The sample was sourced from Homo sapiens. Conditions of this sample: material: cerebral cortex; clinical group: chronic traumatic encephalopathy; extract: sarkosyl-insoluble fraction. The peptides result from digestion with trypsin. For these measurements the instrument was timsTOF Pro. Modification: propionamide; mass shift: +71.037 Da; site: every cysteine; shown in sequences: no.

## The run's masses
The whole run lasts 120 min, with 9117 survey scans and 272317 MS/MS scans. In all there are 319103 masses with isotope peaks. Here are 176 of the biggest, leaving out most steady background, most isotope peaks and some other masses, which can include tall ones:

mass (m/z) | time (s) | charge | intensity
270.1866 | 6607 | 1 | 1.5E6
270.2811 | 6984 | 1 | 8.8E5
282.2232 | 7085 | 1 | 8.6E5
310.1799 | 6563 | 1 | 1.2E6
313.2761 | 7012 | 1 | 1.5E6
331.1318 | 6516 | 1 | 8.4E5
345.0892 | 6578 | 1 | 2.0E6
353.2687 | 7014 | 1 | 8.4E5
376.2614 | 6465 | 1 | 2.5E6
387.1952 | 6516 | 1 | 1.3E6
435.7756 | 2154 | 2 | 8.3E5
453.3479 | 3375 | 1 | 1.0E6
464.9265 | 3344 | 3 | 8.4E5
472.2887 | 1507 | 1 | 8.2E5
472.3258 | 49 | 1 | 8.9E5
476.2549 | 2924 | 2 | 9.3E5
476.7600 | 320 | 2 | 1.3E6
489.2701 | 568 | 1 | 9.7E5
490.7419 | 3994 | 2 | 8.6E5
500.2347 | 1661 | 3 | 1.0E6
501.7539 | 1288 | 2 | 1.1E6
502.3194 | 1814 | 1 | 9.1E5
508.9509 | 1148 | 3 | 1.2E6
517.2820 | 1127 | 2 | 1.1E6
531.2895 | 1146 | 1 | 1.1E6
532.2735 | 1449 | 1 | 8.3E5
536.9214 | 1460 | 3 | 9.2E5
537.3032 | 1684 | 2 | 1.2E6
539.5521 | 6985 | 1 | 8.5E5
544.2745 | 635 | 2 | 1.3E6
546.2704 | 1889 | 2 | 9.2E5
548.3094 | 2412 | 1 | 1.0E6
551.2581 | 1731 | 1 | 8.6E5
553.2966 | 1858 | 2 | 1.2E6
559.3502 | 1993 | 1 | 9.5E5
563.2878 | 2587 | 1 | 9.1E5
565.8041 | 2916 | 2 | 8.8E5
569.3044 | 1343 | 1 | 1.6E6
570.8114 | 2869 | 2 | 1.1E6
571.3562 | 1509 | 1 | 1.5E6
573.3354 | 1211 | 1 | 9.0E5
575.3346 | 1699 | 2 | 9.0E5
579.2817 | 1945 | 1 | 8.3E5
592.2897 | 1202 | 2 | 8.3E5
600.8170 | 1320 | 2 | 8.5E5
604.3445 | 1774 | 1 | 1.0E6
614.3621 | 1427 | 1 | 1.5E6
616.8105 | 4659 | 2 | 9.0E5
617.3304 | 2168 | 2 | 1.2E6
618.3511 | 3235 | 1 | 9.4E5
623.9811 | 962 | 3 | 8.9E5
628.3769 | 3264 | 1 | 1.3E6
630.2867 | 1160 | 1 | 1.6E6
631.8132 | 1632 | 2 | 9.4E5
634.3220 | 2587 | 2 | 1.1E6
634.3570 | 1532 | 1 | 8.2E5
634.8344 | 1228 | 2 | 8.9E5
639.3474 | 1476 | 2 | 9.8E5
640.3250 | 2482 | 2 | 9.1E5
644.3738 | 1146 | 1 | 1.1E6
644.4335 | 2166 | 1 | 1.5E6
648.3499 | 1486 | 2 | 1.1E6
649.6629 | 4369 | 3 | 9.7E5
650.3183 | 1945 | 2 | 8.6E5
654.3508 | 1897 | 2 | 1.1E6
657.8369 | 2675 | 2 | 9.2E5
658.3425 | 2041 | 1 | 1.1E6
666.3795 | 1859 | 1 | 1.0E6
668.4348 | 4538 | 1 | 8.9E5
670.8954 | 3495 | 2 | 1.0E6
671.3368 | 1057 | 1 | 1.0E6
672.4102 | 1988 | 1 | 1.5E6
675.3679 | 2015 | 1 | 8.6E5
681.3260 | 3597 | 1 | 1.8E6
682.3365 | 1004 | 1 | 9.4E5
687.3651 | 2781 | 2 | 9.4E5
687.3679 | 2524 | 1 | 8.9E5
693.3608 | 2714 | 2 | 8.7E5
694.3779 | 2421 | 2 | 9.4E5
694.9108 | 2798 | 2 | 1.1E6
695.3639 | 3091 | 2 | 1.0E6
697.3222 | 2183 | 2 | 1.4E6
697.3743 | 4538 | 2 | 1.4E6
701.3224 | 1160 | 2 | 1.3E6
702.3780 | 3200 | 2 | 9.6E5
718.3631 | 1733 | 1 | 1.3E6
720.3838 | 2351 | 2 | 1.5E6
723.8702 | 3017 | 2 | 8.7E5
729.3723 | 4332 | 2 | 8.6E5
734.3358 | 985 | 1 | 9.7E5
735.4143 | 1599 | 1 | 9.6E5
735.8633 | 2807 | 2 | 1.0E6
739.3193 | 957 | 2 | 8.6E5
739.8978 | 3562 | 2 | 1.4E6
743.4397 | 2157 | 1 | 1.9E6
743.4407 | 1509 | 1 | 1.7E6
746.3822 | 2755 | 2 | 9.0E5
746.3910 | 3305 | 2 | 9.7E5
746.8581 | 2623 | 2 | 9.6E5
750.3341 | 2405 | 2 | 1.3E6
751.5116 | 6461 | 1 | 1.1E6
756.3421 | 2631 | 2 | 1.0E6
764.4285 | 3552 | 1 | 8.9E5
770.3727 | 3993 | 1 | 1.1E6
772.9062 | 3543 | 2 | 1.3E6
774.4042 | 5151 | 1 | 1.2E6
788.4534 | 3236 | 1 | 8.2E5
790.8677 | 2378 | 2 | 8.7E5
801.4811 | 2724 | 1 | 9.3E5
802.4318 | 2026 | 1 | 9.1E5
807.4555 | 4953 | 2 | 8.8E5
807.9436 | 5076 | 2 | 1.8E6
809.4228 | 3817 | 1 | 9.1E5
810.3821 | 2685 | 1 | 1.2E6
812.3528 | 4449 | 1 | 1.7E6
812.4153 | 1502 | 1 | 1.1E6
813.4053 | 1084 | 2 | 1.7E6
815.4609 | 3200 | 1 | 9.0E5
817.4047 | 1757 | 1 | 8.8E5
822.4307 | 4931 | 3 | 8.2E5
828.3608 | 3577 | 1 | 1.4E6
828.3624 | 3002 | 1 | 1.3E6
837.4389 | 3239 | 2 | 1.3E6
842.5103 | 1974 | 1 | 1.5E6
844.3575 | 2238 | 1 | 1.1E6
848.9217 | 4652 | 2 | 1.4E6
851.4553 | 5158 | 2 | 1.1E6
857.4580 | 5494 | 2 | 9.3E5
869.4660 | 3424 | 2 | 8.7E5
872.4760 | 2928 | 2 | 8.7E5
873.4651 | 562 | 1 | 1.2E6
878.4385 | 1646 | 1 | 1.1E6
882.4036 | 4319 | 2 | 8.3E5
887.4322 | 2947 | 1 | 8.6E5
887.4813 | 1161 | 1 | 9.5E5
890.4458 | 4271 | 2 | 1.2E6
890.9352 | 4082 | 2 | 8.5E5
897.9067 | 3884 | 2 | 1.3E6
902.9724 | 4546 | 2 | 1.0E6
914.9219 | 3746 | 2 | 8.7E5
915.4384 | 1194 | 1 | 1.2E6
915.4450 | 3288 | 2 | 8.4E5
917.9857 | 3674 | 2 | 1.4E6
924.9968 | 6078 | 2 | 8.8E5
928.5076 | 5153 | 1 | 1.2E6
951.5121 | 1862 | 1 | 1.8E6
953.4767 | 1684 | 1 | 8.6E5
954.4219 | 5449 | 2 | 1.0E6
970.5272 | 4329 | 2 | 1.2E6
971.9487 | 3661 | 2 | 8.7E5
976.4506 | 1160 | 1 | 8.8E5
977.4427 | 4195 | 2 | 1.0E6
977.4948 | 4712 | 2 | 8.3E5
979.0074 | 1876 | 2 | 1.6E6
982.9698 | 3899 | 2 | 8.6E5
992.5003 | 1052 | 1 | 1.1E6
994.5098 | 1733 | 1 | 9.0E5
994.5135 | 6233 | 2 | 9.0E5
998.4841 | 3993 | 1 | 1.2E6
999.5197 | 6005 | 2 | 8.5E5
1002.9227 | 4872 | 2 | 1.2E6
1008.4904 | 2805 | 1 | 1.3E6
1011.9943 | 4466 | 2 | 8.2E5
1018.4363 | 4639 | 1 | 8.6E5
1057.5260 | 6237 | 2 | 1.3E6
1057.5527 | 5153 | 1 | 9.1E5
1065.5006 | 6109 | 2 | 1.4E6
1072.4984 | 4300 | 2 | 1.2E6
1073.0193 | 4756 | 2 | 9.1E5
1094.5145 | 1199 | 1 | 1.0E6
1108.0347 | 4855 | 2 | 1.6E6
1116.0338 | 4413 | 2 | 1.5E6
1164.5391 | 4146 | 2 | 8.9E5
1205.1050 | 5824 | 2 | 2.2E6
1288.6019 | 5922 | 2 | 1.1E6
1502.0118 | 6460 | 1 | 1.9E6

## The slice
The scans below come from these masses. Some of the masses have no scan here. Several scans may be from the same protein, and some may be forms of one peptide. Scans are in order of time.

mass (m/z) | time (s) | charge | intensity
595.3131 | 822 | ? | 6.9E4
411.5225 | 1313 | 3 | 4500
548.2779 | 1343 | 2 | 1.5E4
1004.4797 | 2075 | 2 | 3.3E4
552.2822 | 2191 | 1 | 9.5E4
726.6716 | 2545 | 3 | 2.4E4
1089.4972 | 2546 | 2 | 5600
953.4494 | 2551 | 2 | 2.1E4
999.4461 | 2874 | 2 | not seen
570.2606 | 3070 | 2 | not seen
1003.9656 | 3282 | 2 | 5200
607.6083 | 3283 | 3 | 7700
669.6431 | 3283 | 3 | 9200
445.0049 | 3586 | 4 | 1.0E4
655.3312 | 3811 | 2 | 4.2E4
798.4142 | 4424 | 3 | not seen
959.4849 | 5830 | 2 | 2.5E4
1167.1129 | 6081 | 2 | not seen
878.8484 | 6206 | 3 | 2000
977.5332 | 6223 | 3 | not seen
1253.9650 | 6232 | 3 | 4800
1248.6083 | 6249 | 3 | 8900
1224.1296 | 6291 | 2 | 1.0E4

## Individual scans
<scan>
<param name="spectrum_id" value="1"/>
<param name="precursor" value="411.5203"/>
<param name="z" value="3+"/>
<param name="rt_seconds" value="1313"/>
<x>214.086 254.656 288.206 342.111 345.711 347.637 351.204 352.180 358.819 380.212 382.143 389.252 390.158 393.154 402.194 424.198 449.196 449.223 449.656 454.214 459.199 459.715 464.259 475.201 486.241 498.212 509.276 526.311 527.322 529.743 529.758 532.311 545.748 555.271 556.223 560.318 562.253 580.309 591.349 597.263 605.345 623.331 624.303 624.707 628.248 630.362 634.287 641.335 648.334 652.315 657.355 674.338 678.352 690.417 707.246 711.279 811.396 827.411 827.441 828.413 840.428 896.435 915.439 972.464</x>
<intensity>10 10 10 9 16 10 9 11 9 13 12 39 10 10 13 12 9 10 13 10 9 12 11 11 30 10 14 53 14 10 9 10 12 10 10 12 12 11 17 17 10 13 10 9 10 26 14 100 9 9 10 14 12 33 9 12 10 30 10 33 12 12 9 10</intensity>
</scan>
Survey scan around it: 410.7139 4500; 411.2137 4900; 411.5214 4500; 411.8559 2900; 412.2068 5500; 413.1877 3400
Suggested sequence: CSGSWDHTLR [0.99]
Peak labels: 254.656 (y(4)-H2O^2); 288.206 (y(2)); 389.252 (y(3)); 449.223 (y(7)-NH3^2); 486.241 (y(8)^2); 509.276 (y(4)-NH3); 526.311 (y(4)); 529.758 (y(9)^2); 623.331 (y(5)-H2O); 624.303 (y(5)-NH3); 641.335 (y(5)); 707.246 (b(6)); 827.411 (y(6)); 896.435 (y(7)-H2O)

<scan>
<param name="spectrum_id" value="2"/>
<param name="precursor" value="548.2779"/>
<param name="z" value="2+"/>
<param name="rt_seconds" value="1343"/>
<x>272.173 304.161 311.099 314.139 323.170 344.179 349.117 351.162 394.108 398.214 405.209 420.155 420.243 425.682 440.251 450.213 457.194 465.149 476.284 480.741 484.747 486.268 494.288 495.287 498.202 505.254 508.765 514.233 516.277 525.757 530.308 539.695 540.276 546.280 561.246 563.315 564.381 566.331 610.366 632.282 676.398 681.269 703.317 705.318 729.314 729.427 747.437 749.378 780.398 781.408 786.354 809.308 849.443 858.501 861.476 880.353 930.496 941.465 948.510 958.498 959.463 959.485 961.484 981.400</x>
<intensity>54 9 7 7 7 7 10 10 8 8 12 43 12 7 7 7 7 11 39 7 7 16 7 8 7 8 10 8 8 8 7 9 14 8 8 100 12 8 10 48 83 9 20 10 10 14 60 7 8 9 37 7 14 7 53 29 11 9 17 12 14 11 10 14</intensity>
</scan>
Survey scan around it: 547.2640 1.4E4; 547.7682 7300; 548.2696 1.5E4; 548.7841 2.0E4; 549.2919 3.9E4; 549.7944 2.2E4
Suggested sequence: M[Oxidation]SNALSTVTR [0.99]
Peak labels: 349.117 (b(3)); 420.155 (b(4)); 476.284 (y(4)); 516.277 (p-CH4SO^2); 563.315 (y(5)); 676.398 (y(6)); 729.427 (y(7)-H2O); 747.437 (y(7)); 861.476 (y(8)); 930.496 (y(9)-H2O); 948.510 (y(9))

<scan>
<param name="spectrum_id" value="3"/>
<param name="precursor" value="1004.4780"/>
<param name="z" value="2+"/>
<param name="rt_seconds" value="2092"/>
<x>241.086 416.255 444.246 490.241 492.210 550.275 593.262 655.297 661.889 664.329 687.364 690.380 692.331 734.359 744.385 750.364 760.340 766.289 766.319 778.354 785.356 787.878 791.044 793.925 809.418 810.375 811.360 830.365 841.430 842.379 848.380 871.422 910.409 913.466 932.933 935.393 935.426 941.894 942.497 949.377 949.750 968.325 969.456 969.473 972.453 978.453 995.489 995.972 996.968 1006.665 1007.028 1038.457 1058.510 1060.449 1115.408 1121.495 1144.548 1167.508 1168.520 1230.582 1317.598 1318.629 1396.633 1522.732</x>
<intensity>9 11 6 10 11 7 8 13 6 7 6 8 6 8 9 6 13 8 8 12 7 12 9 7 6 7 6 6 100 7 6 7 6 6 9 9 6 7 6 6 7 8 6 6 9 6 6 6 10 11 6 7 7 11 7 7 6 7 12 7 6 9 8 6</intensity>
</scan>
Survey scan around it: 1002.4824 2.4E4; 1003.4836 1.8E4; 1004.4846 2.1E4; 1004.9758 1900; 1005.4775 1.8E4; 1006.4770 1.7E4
Suggested sequence: SLSTTNSSSSSGAPGPCGLAR [0.90]
Peak labels: 416.255 (y(4)); 490.241 (b(5)); 687.364 (y(6)); 744.385 (y(7)); 750.364 (a(8)); 760.340 (b(8)-H2O); 778.354 (b(8)); 810.375 (y(17)^2); 841.430 (y(8)); 935.393 (b(10)-NH3); 969.473 (y(10)); 995.972 (p-NH3^2); 1167.508 (b(13)); 1230.582 (y(13)); 1317.598 (y(14))

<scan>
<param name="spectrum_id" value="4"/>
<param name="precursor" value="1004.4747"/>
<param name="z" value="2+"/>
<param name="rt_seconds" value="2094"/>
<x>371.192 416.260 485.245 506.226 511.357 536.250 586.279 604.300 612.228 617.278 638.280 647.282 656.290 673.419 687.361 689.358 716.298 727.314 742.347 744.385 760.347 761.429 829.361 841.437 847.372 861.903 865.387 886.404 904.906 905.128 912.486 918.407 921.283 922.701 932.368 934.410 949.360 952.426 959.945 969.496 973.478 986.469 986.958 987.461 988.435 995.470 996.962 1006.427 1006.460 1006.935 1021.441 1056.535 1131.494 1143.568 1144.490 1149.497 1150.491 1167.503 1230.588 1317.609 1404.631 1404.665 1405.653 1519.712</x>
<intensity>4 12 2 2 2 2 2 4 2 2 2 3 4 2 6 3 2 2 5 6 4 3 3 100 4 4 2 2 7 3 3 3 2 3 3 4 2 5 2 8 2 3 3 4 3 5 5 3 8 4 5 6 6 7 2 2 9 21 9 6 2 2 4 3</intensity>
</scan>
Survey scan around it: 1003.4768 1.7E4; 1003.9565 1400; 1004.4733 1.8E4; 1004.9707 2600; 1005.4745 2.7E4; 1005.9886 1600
The same precursor as scan 3 and at about the same time. Recurring here: scan 3's b(13), y(4), y(6), y(7), y(8), y(13) and y(14).
Suggested sequence: SLSTTNSSSSSGAPGPCGLAR [0.99]
Peak labels: 371.192 (b(4)-H2O); 416.260 (y(4)); 485.245 (y(10)^2); 586.279 (b(6)-H2O); 604.300 (b(6)); 687.361 (y(6)); 744.385 (y(7)); 760.347 (b(8)-H2O); 841.437 (y(8)); 847.372 (b(9)-H2O); 865.387 (b(9)); 912.486 (y(9)); 934.410 (b(10)-H2O); 952.426 (b(10)); 969.496 (y(10)); 995.470 (p-H2O^2); 1021.441 (b(11)-H2O); 1056.535 (y(11)); 1143.568 (y(12)); 1149.497 (b(13)-H2O); 1150.491 (b(13)-NH3); 1167.503 (b(13)); 1230.588 (y(13)); 1317.609 (y(14)); 1404.665 (y(15))

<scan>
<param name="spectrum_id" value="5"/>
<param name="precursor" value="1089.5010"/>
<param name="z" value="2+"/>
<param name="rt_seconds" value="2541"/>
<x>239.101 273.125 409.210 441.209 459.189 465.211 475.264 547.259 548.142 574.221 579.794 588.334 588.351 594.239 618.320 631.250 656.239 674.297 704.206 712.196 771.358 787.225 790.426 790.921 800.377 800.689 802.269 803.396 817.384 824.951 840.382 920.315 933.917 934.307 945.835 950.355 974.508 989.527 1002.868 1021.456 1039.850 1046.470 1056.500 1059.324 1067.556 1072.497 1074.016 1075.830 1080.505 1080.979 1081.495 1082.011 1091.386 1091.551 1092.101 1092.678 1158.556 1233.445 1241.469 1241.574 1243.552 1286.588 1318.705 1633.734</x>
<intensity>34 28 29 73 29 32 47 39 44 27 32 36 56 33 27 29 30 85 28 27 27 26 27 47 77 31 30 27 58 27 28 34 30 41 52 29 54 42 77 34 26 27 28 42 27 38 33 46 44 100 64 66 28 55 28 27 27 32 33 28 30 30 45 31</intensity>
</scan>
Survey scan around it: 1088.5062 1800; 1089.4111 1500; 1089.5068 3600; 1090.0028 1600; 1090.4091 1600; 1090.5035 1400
Suggested sequence: SGQCVQAFETHESDINSVR [0.90]
Peak labels: 273.125 (b(3)); 475.264 (y(4)); 588.351 (y(5)); 674.297 (b(6)); 1021.456 (b(9)); 1056.500 (y(9)); 1080.505 (p-H2O^2); 1080.979 (p-NH3^2); 1286.588 (y(11))

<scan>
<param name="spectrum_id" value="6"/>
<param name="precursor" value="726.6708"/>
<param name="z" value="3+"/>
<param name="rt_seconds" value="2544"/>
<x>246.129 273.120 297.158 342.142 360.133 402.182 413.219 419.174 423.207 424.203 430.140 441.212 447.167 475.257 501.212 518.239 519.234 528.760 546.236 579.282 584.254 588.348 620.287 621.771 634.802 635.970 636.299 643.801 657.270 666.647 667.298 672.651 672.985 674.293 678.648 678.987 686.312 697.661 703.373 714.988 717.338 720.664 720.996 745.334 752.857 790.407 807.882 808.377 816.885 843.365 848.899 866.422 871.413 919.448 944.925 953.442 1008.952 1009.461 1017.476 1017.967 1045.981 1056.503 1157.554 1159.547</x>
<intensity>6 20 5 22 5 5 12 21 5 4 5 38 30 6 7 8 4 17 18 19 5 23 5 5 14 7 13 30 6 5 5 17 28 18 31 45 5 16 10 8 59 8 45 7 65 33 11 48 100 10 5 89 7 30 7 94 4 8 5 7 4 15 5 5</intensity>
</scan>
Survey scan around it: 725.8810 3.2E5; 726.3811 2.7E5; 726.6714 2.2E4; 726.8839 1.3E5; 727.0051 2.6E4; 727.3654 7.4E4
The same neutral mass as scan 5, in a different charge state and at about the same time. Recurring here: that scan's b(3), b(6), y(5) and y(9).
Suggested sequence: SGQCVQAFETHESDINSVR [0.99]
Peak labels: 273.120 (b(3)); 360.133 (internal GQC); 402.182 (internal QCV); 419.174 (a(4)); 430.140 (b(4)-NH3); 447.167 (b(4)); 518.239 (a(5)); 528.760 (y(9)^2); 546.236 (b(5)); 579.282 (y(10)^2); 588.348 (y(5)); 621.771 (b(11)-NH3^2); 634.802 (y(11)-H2O^2); 643.801 (y(11)^2); 657.270 (b(6)-NH3); 674.293 (b(6)); 678.648 (y(17)^3); 678.987 (y(17)^3 iso1); 697.661 (y(18)^3); 703.373 (y(6)); 717.338 (y(12)^2); 720.664 (p-H2O^3); 720.996 (p-NH3^3); 745.334 (b(7)); 752.857 (y(13)^2); 790.407 (y(7)); 807.882 (y(14)-H2O^2); 808.377 (y(14)-NH3^2); 816.885 (y(14)^2); 843.365 (b(15)-H2O^2); 866.422 (y(15)^2); 919.448 (y(8)); 944.925 (y(16)-NH3^2); 953.442 (y(16)^2); 1008.952 (y(17)-NH3^2); 1009.461 (y(17)-NH3^2 iso1); 1017.476 (y(17)^2); 1045.981 (y(18)^2); 1056.503 (y(9)); 1157.554 (y(10))

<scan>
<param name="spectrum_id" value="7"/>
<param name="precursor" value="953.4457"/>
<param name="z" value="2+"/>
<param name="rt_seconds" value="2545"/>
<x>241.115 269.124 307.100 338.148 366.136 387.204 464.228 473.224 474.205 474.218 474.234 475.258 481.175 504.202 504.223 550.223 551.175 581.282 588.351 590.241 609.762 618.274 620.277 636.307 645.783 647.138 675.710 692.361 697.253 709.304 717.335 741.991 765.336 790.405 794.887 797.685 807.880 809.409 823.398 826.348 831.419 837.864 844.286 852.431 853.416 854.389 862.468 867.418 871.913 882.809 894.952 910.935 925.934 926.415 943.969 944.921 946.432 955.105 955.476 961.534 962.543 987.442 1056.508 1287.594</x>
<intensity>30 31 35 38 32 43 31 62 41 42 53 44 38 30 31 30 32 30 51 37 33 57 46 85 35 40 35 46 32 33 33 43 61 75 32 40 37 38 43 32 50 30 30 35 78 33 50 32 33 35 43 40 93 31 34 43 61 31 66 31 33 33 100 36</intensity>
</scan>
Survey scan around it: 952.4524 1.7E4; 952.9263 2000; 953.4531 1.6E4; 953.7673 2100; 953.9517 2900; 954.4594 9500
Compared with scan 5, this peptide measures about 272.11 Da lighter. Recurring here: scan 5's y(4), y(5) and y(9).
Suggested sequence: CVQAFETHESDINSVR [0.70]
Peak labels: 473.224 (b(4)); 475.258 (y(4)); 550.223 (b(9)-NH3^2); 588.351 (y(5)); 620.277 (b(5)); 717.335 (y(12)^2); 790.405 (y(7)); 807.880 (y(14)-H2O^2); 944.921 (p-NH3^2); 987.442 (b(8)); 1056.508 (y(9))

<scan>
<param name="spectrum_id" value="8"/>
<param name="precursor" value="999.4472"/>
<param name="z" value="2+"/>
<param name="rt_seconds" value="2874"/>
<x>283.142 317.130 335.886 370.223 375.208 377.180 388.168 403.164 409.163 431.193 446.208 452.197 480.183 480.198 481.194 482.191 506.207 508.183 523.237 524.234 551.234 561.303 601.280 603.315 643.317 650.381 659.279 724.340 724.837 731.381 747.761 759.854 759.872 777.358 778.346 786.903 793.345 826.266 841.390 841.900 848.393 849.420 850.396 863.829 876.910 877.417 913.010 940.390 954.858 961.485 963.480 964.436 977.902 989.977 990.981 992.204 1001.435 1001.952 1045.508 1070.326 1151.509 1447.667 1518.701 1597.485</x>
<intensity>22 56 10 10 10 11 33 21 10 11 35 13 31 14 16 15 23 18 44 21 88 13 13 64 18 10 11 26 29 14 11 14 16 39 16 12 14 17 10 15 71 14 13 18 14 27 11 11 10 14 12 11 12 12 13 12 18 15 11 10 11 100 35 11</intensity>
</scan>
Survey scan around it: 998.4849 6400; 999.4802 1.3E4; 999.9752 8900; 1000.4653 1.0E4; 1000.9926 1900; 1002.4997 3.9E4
Suggested sequence: ACAYAPSGCAIACGGLDNK [0.90]
Peak labels: 317.130 (b(3)); 452.197 (a(4)); 480.198 (b(4)); 523.237 (a(5)); 551.234 (b(5)); 603.315 (y(6)); 724.340 (y(14)^2); 724.837 (y(14)^2 iso1); 759.854 (y(15)^2); 777.358 (y(7)); 841.390 (y(16)^2); 848.393 (y(8)); 876.910 (y(17)^2); 877.417 (y(17)^2 iso1); 961.485 (y(9)); 1447.667 (y(14)); 1518.701 (y(15))

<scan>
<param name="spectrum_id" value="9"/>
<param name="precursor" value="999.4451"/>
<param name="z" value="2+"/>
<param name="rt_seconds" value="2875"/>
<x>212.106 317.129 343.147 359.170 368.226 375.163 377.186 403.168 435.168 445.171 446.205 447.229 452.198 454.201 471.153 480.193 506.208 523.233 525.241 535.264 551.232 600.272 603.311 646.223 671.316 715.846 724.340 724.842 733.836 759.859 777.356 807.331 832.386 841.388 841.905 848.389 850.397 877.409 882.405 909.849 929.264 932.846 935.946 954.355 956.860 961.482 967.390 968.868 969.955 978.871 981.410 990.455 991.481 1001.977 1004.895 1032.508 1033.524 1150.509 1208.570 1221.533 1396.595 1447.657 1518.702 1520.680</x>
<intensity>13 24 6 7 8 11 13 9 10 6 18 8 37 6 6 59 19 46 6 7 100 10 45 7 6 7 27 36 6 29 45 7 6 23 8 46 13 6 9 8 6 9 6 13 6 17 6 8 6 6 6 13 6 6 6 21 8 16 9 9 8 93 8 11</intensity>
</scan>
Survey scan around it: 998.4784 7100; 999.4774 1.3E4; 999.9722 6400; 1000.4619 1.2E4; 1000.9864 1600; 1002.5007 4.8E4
Same precursor as scan 8 and at about the same time. The peaks in common include that scan's y(7), y(8), y(9), y(14), y(14)^2, y(15), y(15)^2 and y(16)^2.
Suggested sequence: ACAYAPSGCAIACGGLDNK [0.90]
Peak labels: 317.129 (b(3)); 452.198 (a(4)); 480.193 (b(4)); 523.233 (a(5)); 551.232 (b(5)); 603.311 (y(6)); 724.340 (y(14)^2); 724.842 (y(14)^2 iso1); 759.859 (y(15)^2); 777.356 (y(7)); 832.386 (y(16)-H2O^2); 841.388 (y(16)^2); 848.389 (y(8)); 961.482 (y(9)); 990.455 (p-H2O^2); 1032.508 (y(10)); 1150.509 (b(11)); 1221.533 (b(12)); 1447.657 (y(14)); 1518.702 (y(15))

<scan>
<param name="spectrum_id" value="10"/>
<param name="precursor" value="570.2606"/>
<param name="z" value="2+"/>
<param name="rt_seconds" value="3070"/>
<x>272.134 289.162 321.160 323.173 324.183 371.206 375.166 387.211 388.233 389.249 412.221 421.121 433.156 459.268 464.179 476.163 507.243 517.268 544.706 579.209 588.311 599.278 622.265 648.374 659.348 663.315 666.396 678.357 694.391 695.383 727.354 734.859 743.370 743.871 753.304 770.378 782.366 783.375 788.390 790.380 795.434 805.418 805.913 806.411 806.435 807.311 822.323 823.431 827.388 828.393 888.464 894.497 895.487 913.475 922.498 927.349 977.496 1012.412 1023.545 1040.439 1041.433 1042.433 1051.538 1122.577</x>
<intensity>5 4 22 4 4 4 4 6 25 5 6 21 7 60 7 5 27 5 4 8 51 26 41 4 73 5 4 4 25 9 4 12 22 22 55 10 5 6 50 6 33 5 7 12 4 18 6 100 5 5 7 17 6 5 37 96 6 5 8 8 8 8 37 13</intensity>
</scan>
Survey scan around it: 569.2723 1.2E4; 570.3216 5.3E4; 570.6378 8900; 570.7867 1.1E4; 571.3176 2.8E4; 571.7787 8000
Suggested sequence: VLCMDWCK [0.99]
Peak labels: 321.160 (y(2)); 387.211 (b(3)); 421.121 (internal CMD); 433.156 (internal MDW); 464.179 (y(6)^2); 476.163 (internal DWC); 507.243 (y(3)); 622.265 (y(4)); 753.304 (y(5)); 927.349 (y(6)); 1040.439 (y(7)); 1041.433 (y(7) iso1); 1042.433 (y(7) iso2)

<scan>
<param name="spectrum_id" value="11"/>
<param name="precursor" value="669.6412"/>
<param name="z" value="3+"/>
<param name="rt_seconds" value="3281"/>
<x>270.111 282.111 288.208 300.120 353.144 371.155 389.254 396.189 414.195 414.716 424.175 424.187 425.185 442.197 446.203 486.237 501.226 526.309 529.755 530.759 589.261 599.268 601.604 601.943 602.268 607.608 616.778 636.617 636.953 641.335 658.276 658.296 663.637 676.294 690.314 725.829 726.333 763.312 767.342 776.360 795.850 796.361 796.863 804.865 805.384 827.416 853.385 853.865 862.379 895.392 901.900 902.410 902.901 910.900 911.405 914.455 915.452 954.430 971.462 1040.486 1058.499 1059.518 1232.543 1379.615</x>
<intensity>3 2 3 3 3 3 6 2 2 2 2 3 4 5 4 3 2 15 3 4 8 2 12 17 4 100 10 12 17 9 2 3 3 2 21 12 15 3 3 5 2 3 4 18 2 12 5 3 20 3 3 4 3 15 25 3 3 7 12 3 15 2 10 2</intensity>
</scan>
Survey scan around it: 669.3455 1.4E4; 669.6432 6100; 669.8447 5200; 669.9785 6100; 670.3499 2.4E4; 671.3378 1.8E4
Relative to scan 1, this peptide measures about 774.36 Da heavier. Shared peaks include that scan's y(2), y(3), y(4), y(5), y(6), y(8)^2 and y(9)^2.
Suggested sequence: VSPDGTAFCSGSWDHTLR [0.99]
Peak labels: 270.111 (internal PDG); 288.208 (y(2)); 300.120 (internal SPD); 371.155 (internal PDGT); 389.254 (y(3)); 442.197 (internal PDGTA); 486.237 (y(8)^2); 526.309 (y(4)); 529.755 (y(9)^2); 589.261 (internal PDGTAF); 607.608 (y(16)^3); 616.778 (y(10)^2); 636.617 (y(17)^3); 636.953 (y(17)^3 iso1); 641.335 (y(5)); 663.637 (p-H2O^3); 690.314 (y(11)^2); 725.829 (y(12)^2); 726.333 (y(12)^2 iso1); 767.342 (y(13)-H2O^2); 776.360 (y(13)^2); 795.850 (y(14)-H2O^2); 796.361 (y(14)-NH3^2); 796.863 (y(14)-NH3^2 iso1); 804.865 (y(14)^2); 827.416 (y(6)); 853.385 (y(15)-H2O^2); 853.865 (y(15)-NH3^2); 862.379 (y(15)^2); 901.900 (y(16)-H2O^2); 910.900 (y(16)^2); 911.405 (y(16)^2 iso1); 914.455 (y(7)); 915.452 (y(7) iso1); 954.430 (y(17)^2); 971.462 (y(8)); 1040.486 (y(9)-H2O); 1058.499 (y(9)); 1232.543 (y(10)); 1379.615 (y(11))

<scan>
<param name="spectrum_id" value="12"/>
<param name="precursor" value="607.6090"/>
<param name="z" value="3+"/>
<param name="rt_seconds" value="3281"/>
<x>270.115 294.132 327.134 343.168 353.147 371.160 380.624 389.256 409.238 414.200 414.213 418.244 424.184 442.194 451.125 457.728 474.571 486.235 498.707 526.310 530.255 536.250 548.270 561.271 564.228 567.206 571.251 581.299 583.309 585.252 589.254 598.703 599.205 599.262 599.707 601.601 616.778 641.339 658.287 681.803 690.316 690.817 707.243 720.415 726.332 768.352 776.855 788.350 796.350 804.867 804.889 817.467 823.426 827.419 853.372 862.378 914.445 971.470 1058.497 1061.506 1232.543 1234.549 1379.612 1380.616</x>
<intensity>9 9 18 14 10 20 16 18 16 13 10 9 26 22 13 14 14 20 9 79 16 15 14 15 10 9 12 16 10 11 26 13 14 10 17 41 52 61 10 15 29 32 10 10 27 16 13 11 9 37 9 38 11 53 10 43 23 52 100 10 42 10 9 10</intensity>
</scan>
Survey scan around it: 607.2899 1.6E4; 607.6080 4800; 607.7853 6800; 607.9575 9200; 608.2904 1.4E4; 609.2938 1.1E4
Relative to scan 11, the neutral mass is about 186.10 Da lighter. The two peak together, so the shorter may have broken off the longer in the ion source. The peaks in common include scan 11's y(8)^2, y(9), y(10), y(10)^2, y(11), y(11)^2, y(14)^2 and y(15)^2.
Suggested sequence: PDGTAFCSGSWDHTLR [0.99]
Peak labels: 353.147 (b(4)-H2O); 371.160 (b(4)); 389.256 (y(3)); 414.200 (a(5)); 414.213 (y(6)^2); 424.184 (b(5)-H2O); 442.194 (b(5)); 457.728 (y(7)^2); 486.235 (y(8)^2); 526.310 (y(4)); 561.271 (a(6)); 571.251 (b(6)-H2O); 589.254 (b(6)); 601.601 (p-H2O^3); 616.778 (y(10)^2); 641.339 (y(5)); 681.803 (y(11)-NH3^2); 690.316 (y(11)^2); 690.817 (y(11)^2 iso1); 796.350 (y(14)-NH3^2); 804.867 (y(14)^2); 827.419 (y(6)); 853.372 (y(15)-H2O^2); 862.378 (y(15)^2); 914.445 (y(7)); 971.470 (y(8)); 1058.497 (y(9)); 1232.543 (y(10)); 1379.612 (y(11)); 1380.616 (y(11) iso1)

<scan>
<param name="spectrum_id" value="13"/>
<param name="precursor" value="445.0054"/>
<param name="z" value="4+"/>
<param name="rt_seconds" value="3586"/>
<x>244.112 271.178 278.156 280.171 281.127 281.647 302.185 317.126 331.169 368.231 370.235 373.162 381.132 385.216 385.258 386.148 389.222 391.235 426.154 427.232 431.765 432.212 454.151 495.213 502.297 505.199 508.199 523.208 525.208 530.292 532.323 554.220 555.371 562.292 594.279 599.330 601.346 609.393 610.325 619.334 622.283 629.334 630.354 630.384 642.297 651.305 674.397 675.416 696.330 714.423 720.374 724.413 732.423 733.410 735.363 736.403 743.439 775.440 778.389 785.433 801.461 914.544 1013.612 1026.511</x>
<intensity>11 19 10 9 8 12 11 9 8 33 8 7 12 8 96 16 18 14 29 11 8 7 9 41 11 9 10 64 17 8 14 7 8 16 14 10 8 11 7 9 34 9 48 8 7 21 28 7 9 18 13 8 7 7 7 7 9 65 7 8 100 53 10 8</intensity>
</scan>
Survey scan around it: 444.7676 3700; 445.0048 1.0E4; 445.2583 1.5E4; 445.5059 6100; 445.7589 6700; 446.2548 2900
Suggested sequence: no reliable match

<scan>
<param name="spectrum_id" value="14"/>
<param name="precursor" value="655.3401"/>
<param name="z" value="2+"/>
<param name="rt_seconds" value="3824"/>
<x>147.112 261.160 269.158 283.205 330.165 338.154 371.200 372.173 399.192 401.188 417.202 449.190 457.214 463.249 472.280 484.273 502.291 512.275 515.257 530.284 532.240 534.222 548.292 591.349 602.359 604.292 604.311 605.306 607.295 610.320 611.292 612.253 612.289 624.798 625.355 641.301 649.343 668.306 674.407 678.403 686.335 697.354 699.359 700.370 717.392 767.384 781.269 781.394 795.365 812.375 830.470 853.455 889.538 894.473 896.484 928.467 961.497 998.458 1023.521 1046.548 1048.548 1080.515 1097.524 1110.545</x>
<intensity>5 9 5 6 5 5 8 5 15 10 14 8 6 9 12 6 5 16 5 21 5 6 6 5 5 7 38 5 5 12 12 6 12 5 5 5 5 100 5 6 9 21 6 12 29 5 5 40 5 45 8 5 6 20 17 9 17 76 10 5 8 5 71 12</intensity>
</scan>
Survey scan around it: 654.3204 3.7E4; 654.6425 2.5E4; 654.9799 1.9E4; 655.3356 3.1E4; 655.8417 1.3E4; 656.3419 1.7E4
Suggested sequence: VIVWDSFTTNK [0.99]
Peak labels: 147.112 (y(1)); 261.160 (y(2)); 463.249 (y(4)); 610.320 (y(5)); 697.354 (y(6)); 700.370 (b(6)); 795.365 (y(7)-NH3); 812.375 (y(7)); 998.458 (y(8)); 1080.515 (y(9)-NH3); 1097.524 (y(9))

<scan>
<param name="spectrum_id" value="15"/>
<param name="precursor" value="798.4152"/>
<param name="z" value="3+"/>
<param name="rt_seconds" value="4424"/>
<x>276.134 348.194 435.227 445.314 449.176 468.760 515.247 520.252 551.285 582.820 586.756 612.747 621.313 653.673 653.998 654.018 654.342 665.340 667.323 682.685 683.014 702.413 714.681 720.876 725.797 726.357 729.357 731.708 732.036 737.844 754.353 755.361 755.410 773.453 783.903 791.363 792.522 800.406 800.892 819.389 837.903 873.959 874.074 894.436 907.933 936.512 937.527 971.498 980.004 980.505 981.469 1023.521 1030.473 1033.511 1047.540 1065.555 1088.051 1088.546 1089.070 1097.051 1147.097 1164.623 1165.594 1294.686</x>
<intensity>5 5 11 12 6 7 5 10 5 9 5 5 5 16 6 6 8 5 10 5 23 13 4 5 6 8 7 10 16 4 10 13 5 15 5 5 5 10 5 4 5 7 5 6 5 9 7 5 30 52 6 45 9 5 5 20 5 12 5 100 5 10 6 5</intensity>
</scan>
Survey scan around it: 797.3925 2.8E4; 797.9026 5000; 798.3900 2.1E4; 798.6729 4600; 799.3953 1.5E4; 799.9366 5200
Suggested sequence: not identified

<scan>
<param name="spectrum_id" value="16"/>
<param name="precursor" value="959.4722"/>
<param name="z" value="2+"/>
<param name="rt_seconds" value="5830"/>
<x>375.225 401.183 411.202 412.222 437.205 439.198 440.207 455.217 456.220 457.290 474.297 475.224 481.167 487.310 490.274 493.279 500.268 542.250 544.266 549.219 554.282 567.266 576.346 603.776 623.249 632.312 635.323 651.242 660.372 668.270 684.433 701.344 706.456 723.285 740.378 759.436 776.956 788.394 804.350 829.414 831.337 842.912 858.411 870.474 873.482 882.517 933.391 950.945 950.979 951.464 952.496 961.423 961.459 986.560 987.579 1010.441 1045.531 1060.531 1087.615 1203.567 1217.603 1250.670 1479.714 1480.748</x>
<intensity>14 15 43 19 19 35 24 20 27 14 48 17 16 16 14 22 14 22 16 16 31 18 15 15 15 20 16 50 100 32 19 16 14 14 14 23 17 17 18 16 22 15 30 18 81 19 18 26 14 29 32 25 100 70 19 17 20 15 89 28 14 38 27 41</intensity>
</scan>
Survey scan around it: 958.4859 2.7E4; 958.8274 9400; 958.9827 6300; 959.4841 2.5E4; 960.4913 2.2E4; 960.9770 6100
Suggested sequence: FAGYNDYTINVWDVLK [0.99]
Peak labels: 401.183 (internal VWD); 411.202 (a(4)); 439.198 (b(4)); 474.297 (y(4)); 651.242 (b(6)-NH3); 660.372 (y(5)); 668.270 (b(6)); 740.378 (y(12)^2); 759.436 (y(6)); 831.337 (b(7)); 873.482 (y(7)); 950.945 (p-NH3^2); 986.560 (y(8)); 1087.615 (y(9)); 1250.670 (y(10))

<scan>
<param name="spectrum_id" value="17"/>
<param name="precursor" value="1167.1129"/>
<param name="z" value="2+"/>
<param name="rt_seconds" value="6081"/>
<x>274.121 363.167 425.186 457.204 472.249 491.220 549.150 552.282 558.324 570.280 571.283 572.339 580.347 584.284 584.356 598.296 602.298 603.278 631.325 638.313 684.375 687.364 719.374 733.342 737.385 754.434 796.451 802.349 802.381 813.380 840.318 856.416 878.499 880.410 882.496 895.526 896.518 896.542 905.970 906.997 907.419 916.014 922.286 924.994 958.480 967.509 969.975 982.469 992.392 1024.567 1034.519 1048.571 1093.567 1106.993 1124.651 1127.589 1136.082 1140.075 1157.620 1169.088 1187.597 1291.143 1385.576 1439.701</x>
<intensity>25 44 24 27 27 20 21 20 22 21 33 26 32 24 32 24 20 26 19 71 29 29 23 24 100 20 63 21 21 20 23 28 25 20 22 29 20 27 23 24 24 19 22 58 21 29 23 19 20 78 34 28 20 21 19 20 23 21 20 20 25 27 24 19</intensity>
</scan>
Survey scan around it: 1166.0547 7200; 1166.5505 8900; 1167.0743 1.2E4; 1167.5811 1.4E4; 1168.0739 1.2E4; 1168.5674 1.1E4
Suggested sequence: IQVNDLLVEVDGTSLVGVTQSF [0.90]
Peak labels: 363.167 (y(3)-H2O); 457.204 (internal QVND); 552.282 (b(5)-H2O); 570.280 (b(5)); 638.313 (y(6)); 719.374 (y(7)-H2O); 737.385 (y(7)); 796.451 (b(7)); 878.499 (b(8)-NH3); 895.526 (b(8)); 1024.567 (b(9))

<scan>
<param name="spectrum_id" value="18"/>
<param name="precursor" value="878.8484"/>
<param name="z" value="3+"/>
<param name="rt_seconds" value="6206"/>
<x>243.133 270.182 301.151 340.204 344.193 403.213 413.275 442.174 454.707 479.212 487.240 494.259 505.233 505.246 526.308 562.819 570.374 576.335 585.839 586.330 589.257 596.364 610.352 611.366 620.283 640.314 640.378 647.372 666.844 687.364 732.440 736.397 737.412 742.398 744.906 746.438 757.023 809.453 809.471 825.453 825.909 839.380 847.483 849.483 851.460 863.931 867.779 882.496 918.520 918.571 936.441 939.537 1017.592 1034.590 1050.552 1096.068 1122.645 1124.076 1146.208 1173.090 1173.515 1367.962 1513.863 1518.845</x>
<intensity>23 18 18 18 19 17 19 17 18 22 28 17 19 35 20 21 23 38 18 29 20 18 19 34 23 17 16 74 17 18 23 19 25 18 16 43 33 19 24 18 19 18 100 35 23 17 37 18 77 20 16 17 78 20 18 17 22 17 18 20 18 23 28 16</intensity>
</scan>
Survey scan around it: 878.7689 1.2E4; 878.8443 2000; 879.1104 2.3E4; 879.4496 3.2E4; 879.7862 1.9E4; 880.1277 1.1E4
Suggested sequence: LSTGPALVAAGLAPAEVVVATVASSGVVK [0.90]
Peak labels: 270.182 (internal VVA); 576.335 (y(6)); 647.372 (y(7)); 746.438 (y(8)); 847.483 (y(9)); 918.520 (y(10)); 939.537 (y(21)-H2O^2); 1017.592 (y(11)); 1122.645 (b(13)); 1518.845 (b(17))

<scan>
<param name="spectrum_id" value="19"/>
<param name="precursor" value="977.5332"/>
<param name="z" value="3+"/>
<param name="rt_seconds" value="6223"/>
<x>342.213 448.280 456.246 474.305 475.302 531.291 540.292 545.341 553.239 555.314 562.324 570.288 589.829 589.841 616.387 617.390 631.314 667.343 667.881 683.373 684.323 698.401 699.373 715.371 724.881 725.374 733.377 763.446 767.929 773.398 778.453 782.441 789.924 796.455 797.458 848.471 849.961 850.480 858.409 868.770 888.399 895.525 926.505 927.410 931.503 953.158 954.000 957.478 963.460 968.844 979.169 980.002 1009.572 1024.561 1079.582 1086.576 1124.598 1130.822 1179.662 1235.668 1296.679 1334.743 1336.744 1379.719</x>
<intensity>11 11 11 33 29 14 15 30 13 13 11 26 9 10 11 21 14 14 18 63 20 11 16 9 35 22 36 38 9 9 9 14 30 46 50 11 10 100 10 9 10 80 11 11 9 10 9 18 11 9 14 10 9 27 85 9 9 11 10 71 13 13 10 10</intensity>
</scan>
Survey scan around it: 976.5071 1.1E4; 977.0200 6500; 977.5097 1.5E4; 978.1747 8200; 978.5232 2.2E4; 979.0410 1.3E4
Relative to scan 17, this peptide measures about 597.37 Da heavier. Shared peaks include that scan's b(5), b(7), b(8) and b(9). Moved by the same mass: scan 17's y(6) to 1235.668 (y(12) here), y(7) to 1334.743 (y(13) here).
Suggested sequence: IQVNDLLVEVDGTSLVGVTQSFAASVLR [0.99]
Peak labels: 456.246 (internal NDLL); 474.305 (y(4)); 531.291 (y(10)-H2O^2); 540.292 (y(10)^2); 545.341 (y(5)); 570.288 (b(5)); 589.829 (y(11)^2); 616.387 (y(6)); 667.881 (y(13)^2); 683.373 (b(6)); 763.446 (y(7)); 767.929 (y(15)^2); 778.453 (b(7)-H2O); 796.455 (b(7)); 850.480 (y(8)); 895.525 (b(8)); 954.000 (y(19)^2); 1024.561 (b(9)); 1079.582 (y(10)); 1124.598 (y(22)^2); 1235.668 (y(12)); 1334.743 (y(13)); 1379.719 (b(13)-NH3)

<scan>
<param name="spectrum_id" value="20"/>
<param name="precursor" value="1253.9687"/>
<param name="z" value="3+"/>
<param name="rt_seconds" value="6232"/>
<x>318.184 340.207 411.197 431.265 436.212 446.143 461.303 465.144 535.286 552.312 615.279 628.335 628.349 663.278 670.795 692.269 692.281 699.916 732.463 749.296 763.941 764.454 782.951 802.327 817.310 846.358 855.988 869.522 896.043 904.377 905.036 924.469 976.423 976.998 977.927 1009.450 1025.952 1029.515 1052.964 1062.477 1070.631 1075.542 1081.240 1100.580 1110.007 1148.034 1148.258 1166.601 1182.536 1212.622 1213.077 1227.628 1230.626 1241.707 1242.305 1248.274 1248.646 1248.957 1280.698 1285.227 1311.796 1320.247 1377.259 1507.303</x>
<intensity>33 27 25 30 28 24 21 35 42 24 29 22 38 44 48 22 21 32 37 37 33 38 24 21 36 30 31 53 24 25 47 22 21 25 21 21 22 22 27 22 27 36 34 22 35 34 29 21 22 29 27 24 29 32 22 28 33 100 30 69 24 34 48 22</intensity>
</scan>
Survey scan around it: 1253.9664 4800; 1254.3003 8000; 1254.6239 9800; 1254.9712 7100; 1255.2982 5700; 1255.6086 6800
Suggested sequence: M[Oxidation]DGGSGGLGSGDNAPTTEALFVALGAGVTALSHPLLYVK [0.60]
Peak labels: 732.463 (y(6)); 817.310 (b(10)-H2O); 869.522 (y(7)); 896.043 (y(18)-H2O^2); 905.036 (y(18)^2); 1070.631 (y(21)^2); 1241.707 (y(11)); 1248.274 (p-NH3^3); 1320.247 (y(26)^2); 1377.259 (y(27)^2)

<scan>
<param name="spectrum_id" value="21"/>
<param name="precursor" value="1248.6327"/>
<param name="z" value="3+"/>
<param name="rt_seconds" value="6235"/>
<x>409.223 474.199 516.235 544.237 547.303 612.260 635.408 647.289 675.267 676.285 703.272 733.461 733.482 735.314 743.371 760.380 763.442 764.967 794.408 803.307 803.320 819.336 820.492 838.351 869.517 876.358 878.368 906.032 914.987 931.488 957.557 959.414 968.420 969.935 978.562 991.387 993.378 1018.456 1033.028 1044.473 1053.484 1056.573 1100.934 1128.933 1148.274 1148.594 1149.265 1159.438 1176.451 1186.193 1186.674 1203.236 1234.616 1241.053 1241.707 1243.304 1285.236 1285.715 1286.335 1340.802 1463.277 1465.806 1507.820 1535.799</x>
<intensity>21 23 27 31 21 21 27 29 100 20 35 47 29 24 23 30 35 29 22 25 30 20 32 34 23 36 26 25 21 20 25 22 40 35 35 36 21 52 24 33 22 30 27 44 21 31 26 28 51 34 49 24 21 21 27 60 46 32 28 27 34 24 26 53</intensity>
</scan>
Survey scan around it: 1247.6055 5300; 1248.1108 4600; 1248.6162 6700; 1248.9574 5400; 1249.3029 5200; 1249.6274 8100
Suggested sequence: MDGGSGGLGSGDNAPTTEALFVALGAGVTALSHPLLYVK [0.90]
Peak labels: 635.408 (y(5)); 675.267 (b(8)); 763.442 (y(15)^2); 819.336 (b(10)); 869.517 (y(7)); 876.358 (b(11)); 978.562 (y(19)^2); 991.387 (b(12)); 1159.438 (b(14)-NH3); 1176.451 (b(14)); 1241.707 (y(11)); 1340.802 (y(12)); 1463.277 (y(29)^2)

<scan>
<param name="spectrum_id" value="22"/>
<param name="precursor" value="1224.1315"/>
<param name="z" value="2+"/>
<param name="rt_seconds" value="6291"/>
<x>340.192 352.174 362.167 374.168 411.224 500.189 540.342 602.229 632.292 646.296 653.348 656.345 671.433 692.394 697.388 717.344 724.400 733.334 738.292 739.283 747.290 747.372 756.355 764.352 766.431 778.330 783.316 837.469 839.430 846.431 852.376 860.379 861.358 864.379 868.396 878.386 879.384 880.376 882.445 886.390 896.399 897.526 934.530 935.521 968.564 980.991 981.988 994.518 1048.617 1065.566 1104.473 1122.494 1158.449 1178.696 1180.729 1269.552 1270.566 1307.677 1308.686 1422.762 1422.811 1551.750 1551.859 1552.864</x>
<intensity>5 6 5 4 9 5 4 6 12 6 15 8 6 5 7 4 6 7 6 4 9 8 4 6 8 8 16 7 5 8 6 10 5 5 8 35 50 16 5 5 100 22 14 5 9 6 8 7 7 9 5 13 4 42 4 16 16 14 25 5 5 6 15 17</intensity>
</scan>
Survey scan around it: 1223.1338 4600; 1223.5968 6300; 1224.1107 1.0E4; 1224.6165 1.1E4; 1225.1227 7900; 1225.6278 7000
Suggested sequence: YTNSSTEIPEFPIAPEIALELL [0.90]
Peak labels: 374.168 (internal PEF); 411.224 (internal IAPE); 540.342 (y(5)-H2O); 653.348 (internal PEIALE); 671.433 (y(6)); 783.316 (b(7)); 878.386 (b(8)-H2O); 896.399 (b(8)); 897.526 (y(8)); 968.564 (y(9)); 1104.473 (b(10)-H2O); 1122.494 (b(10)); 1178.696 (y(11)); 1269.552 (b(11)); 1270.566 (b(11) iso1); 1551.859 (y(14)); 1552.864 (y(14) iso1)

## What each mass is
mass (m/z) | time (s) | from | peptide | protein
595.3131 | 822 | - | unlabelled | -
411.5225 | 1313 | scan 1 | CSGSWDHTLR | GNB5
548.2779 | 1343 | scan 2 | M[Oxidation]SNALSTVTR | MTCH1
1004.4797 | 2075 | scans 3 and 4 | SLSTTNSSSSSGAPGPCGLAR | MRTFA
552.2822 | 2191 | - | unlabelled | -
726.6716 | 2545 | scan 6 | SGQCVQAFETHESDINSVR | GNB5
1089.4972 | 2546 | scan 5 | SGQCVQAFETHESDINSVR | GNB5
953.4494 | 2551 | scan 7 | CVQAFETHESDINSVR (uncertain) | GNB5, if the peptide is right
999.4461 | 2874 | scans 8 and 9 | ACAYAPSGCAIACGGLDNK | GNB5
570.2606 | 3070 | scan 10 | VLCMDWCK | GNB5
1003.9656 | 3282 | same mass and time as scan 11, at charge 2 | VSPDGTAFCSGSWDHTLR | GNB5
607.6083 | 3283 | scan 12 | PDGTAFCSGSWDHTLR | GNB5
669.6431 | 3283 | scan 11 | VSPDGTAFCSGSWDHTLR | GNB5
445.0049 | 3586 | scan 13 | unlabelled | -
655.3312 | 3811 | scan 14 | VIVWDSFTTNK | GNB5
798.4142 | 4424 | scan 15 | unlabelled | -
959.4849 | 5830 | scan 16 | FAGYNDYTINVWDVLK | GNB5
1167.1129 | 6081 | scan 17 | IQVNDLLVEVDGTSLVGVTQSF | PPP1R9B
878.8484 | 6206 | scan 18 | LSTGPALVAAGLAPAEVVVATVASSGVVK | MRTFA
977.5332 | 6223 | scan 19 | IQVNDLLVEVDGTSLVGVTQSFAASVLR | PPP1R9B
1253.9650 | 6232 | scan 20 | M[Oxidation]DGGSGGLGSGDNAPTTEALFVALGAGVTALSHPLLYVK (uncertain) | MTCH1, if the peptide is right
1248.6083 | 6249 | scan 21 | MDGGSGGLGSGDNAPTTEALFVALGAGVTALSHPLLYVK | MTCH1
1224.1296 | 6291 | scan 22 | YTNSSTEIPEFPIAPEIALELL | ELOC

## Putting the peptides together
- Scans 1, 5, 6, 8, 9, 10, 11, 12, 14 and 16: 8 peptides of Guanine nucleotide-binding protein subunit beta-5 (GNB5, O14775). These scans cover residues 108-115, 129-139, 152-170, 270-288, 341-356 and 375-392 of its 395 residues. Scan 7 may belong here too.
- Scans 2 and 21: 2 peptides of Mitochondrial carrier homolog 1 (MTCH1, Q9NZJ7). These scans cover residues 65-103 and 157-166 of its 389 residues. Scan 20 may belong here too.
- Scans 3, 4 and 18: 2 peptides of Myocardin-related transcription factor A (MRTFA, Q969V6). These scans cover residues 310-330 and 415-443 of its 931 residues.
- Scans 17 and 19: 2 peptides of Neurabin-2 (PPP1R9B, Q96SB3). These scans cover residues 543-570 of its 817 residues.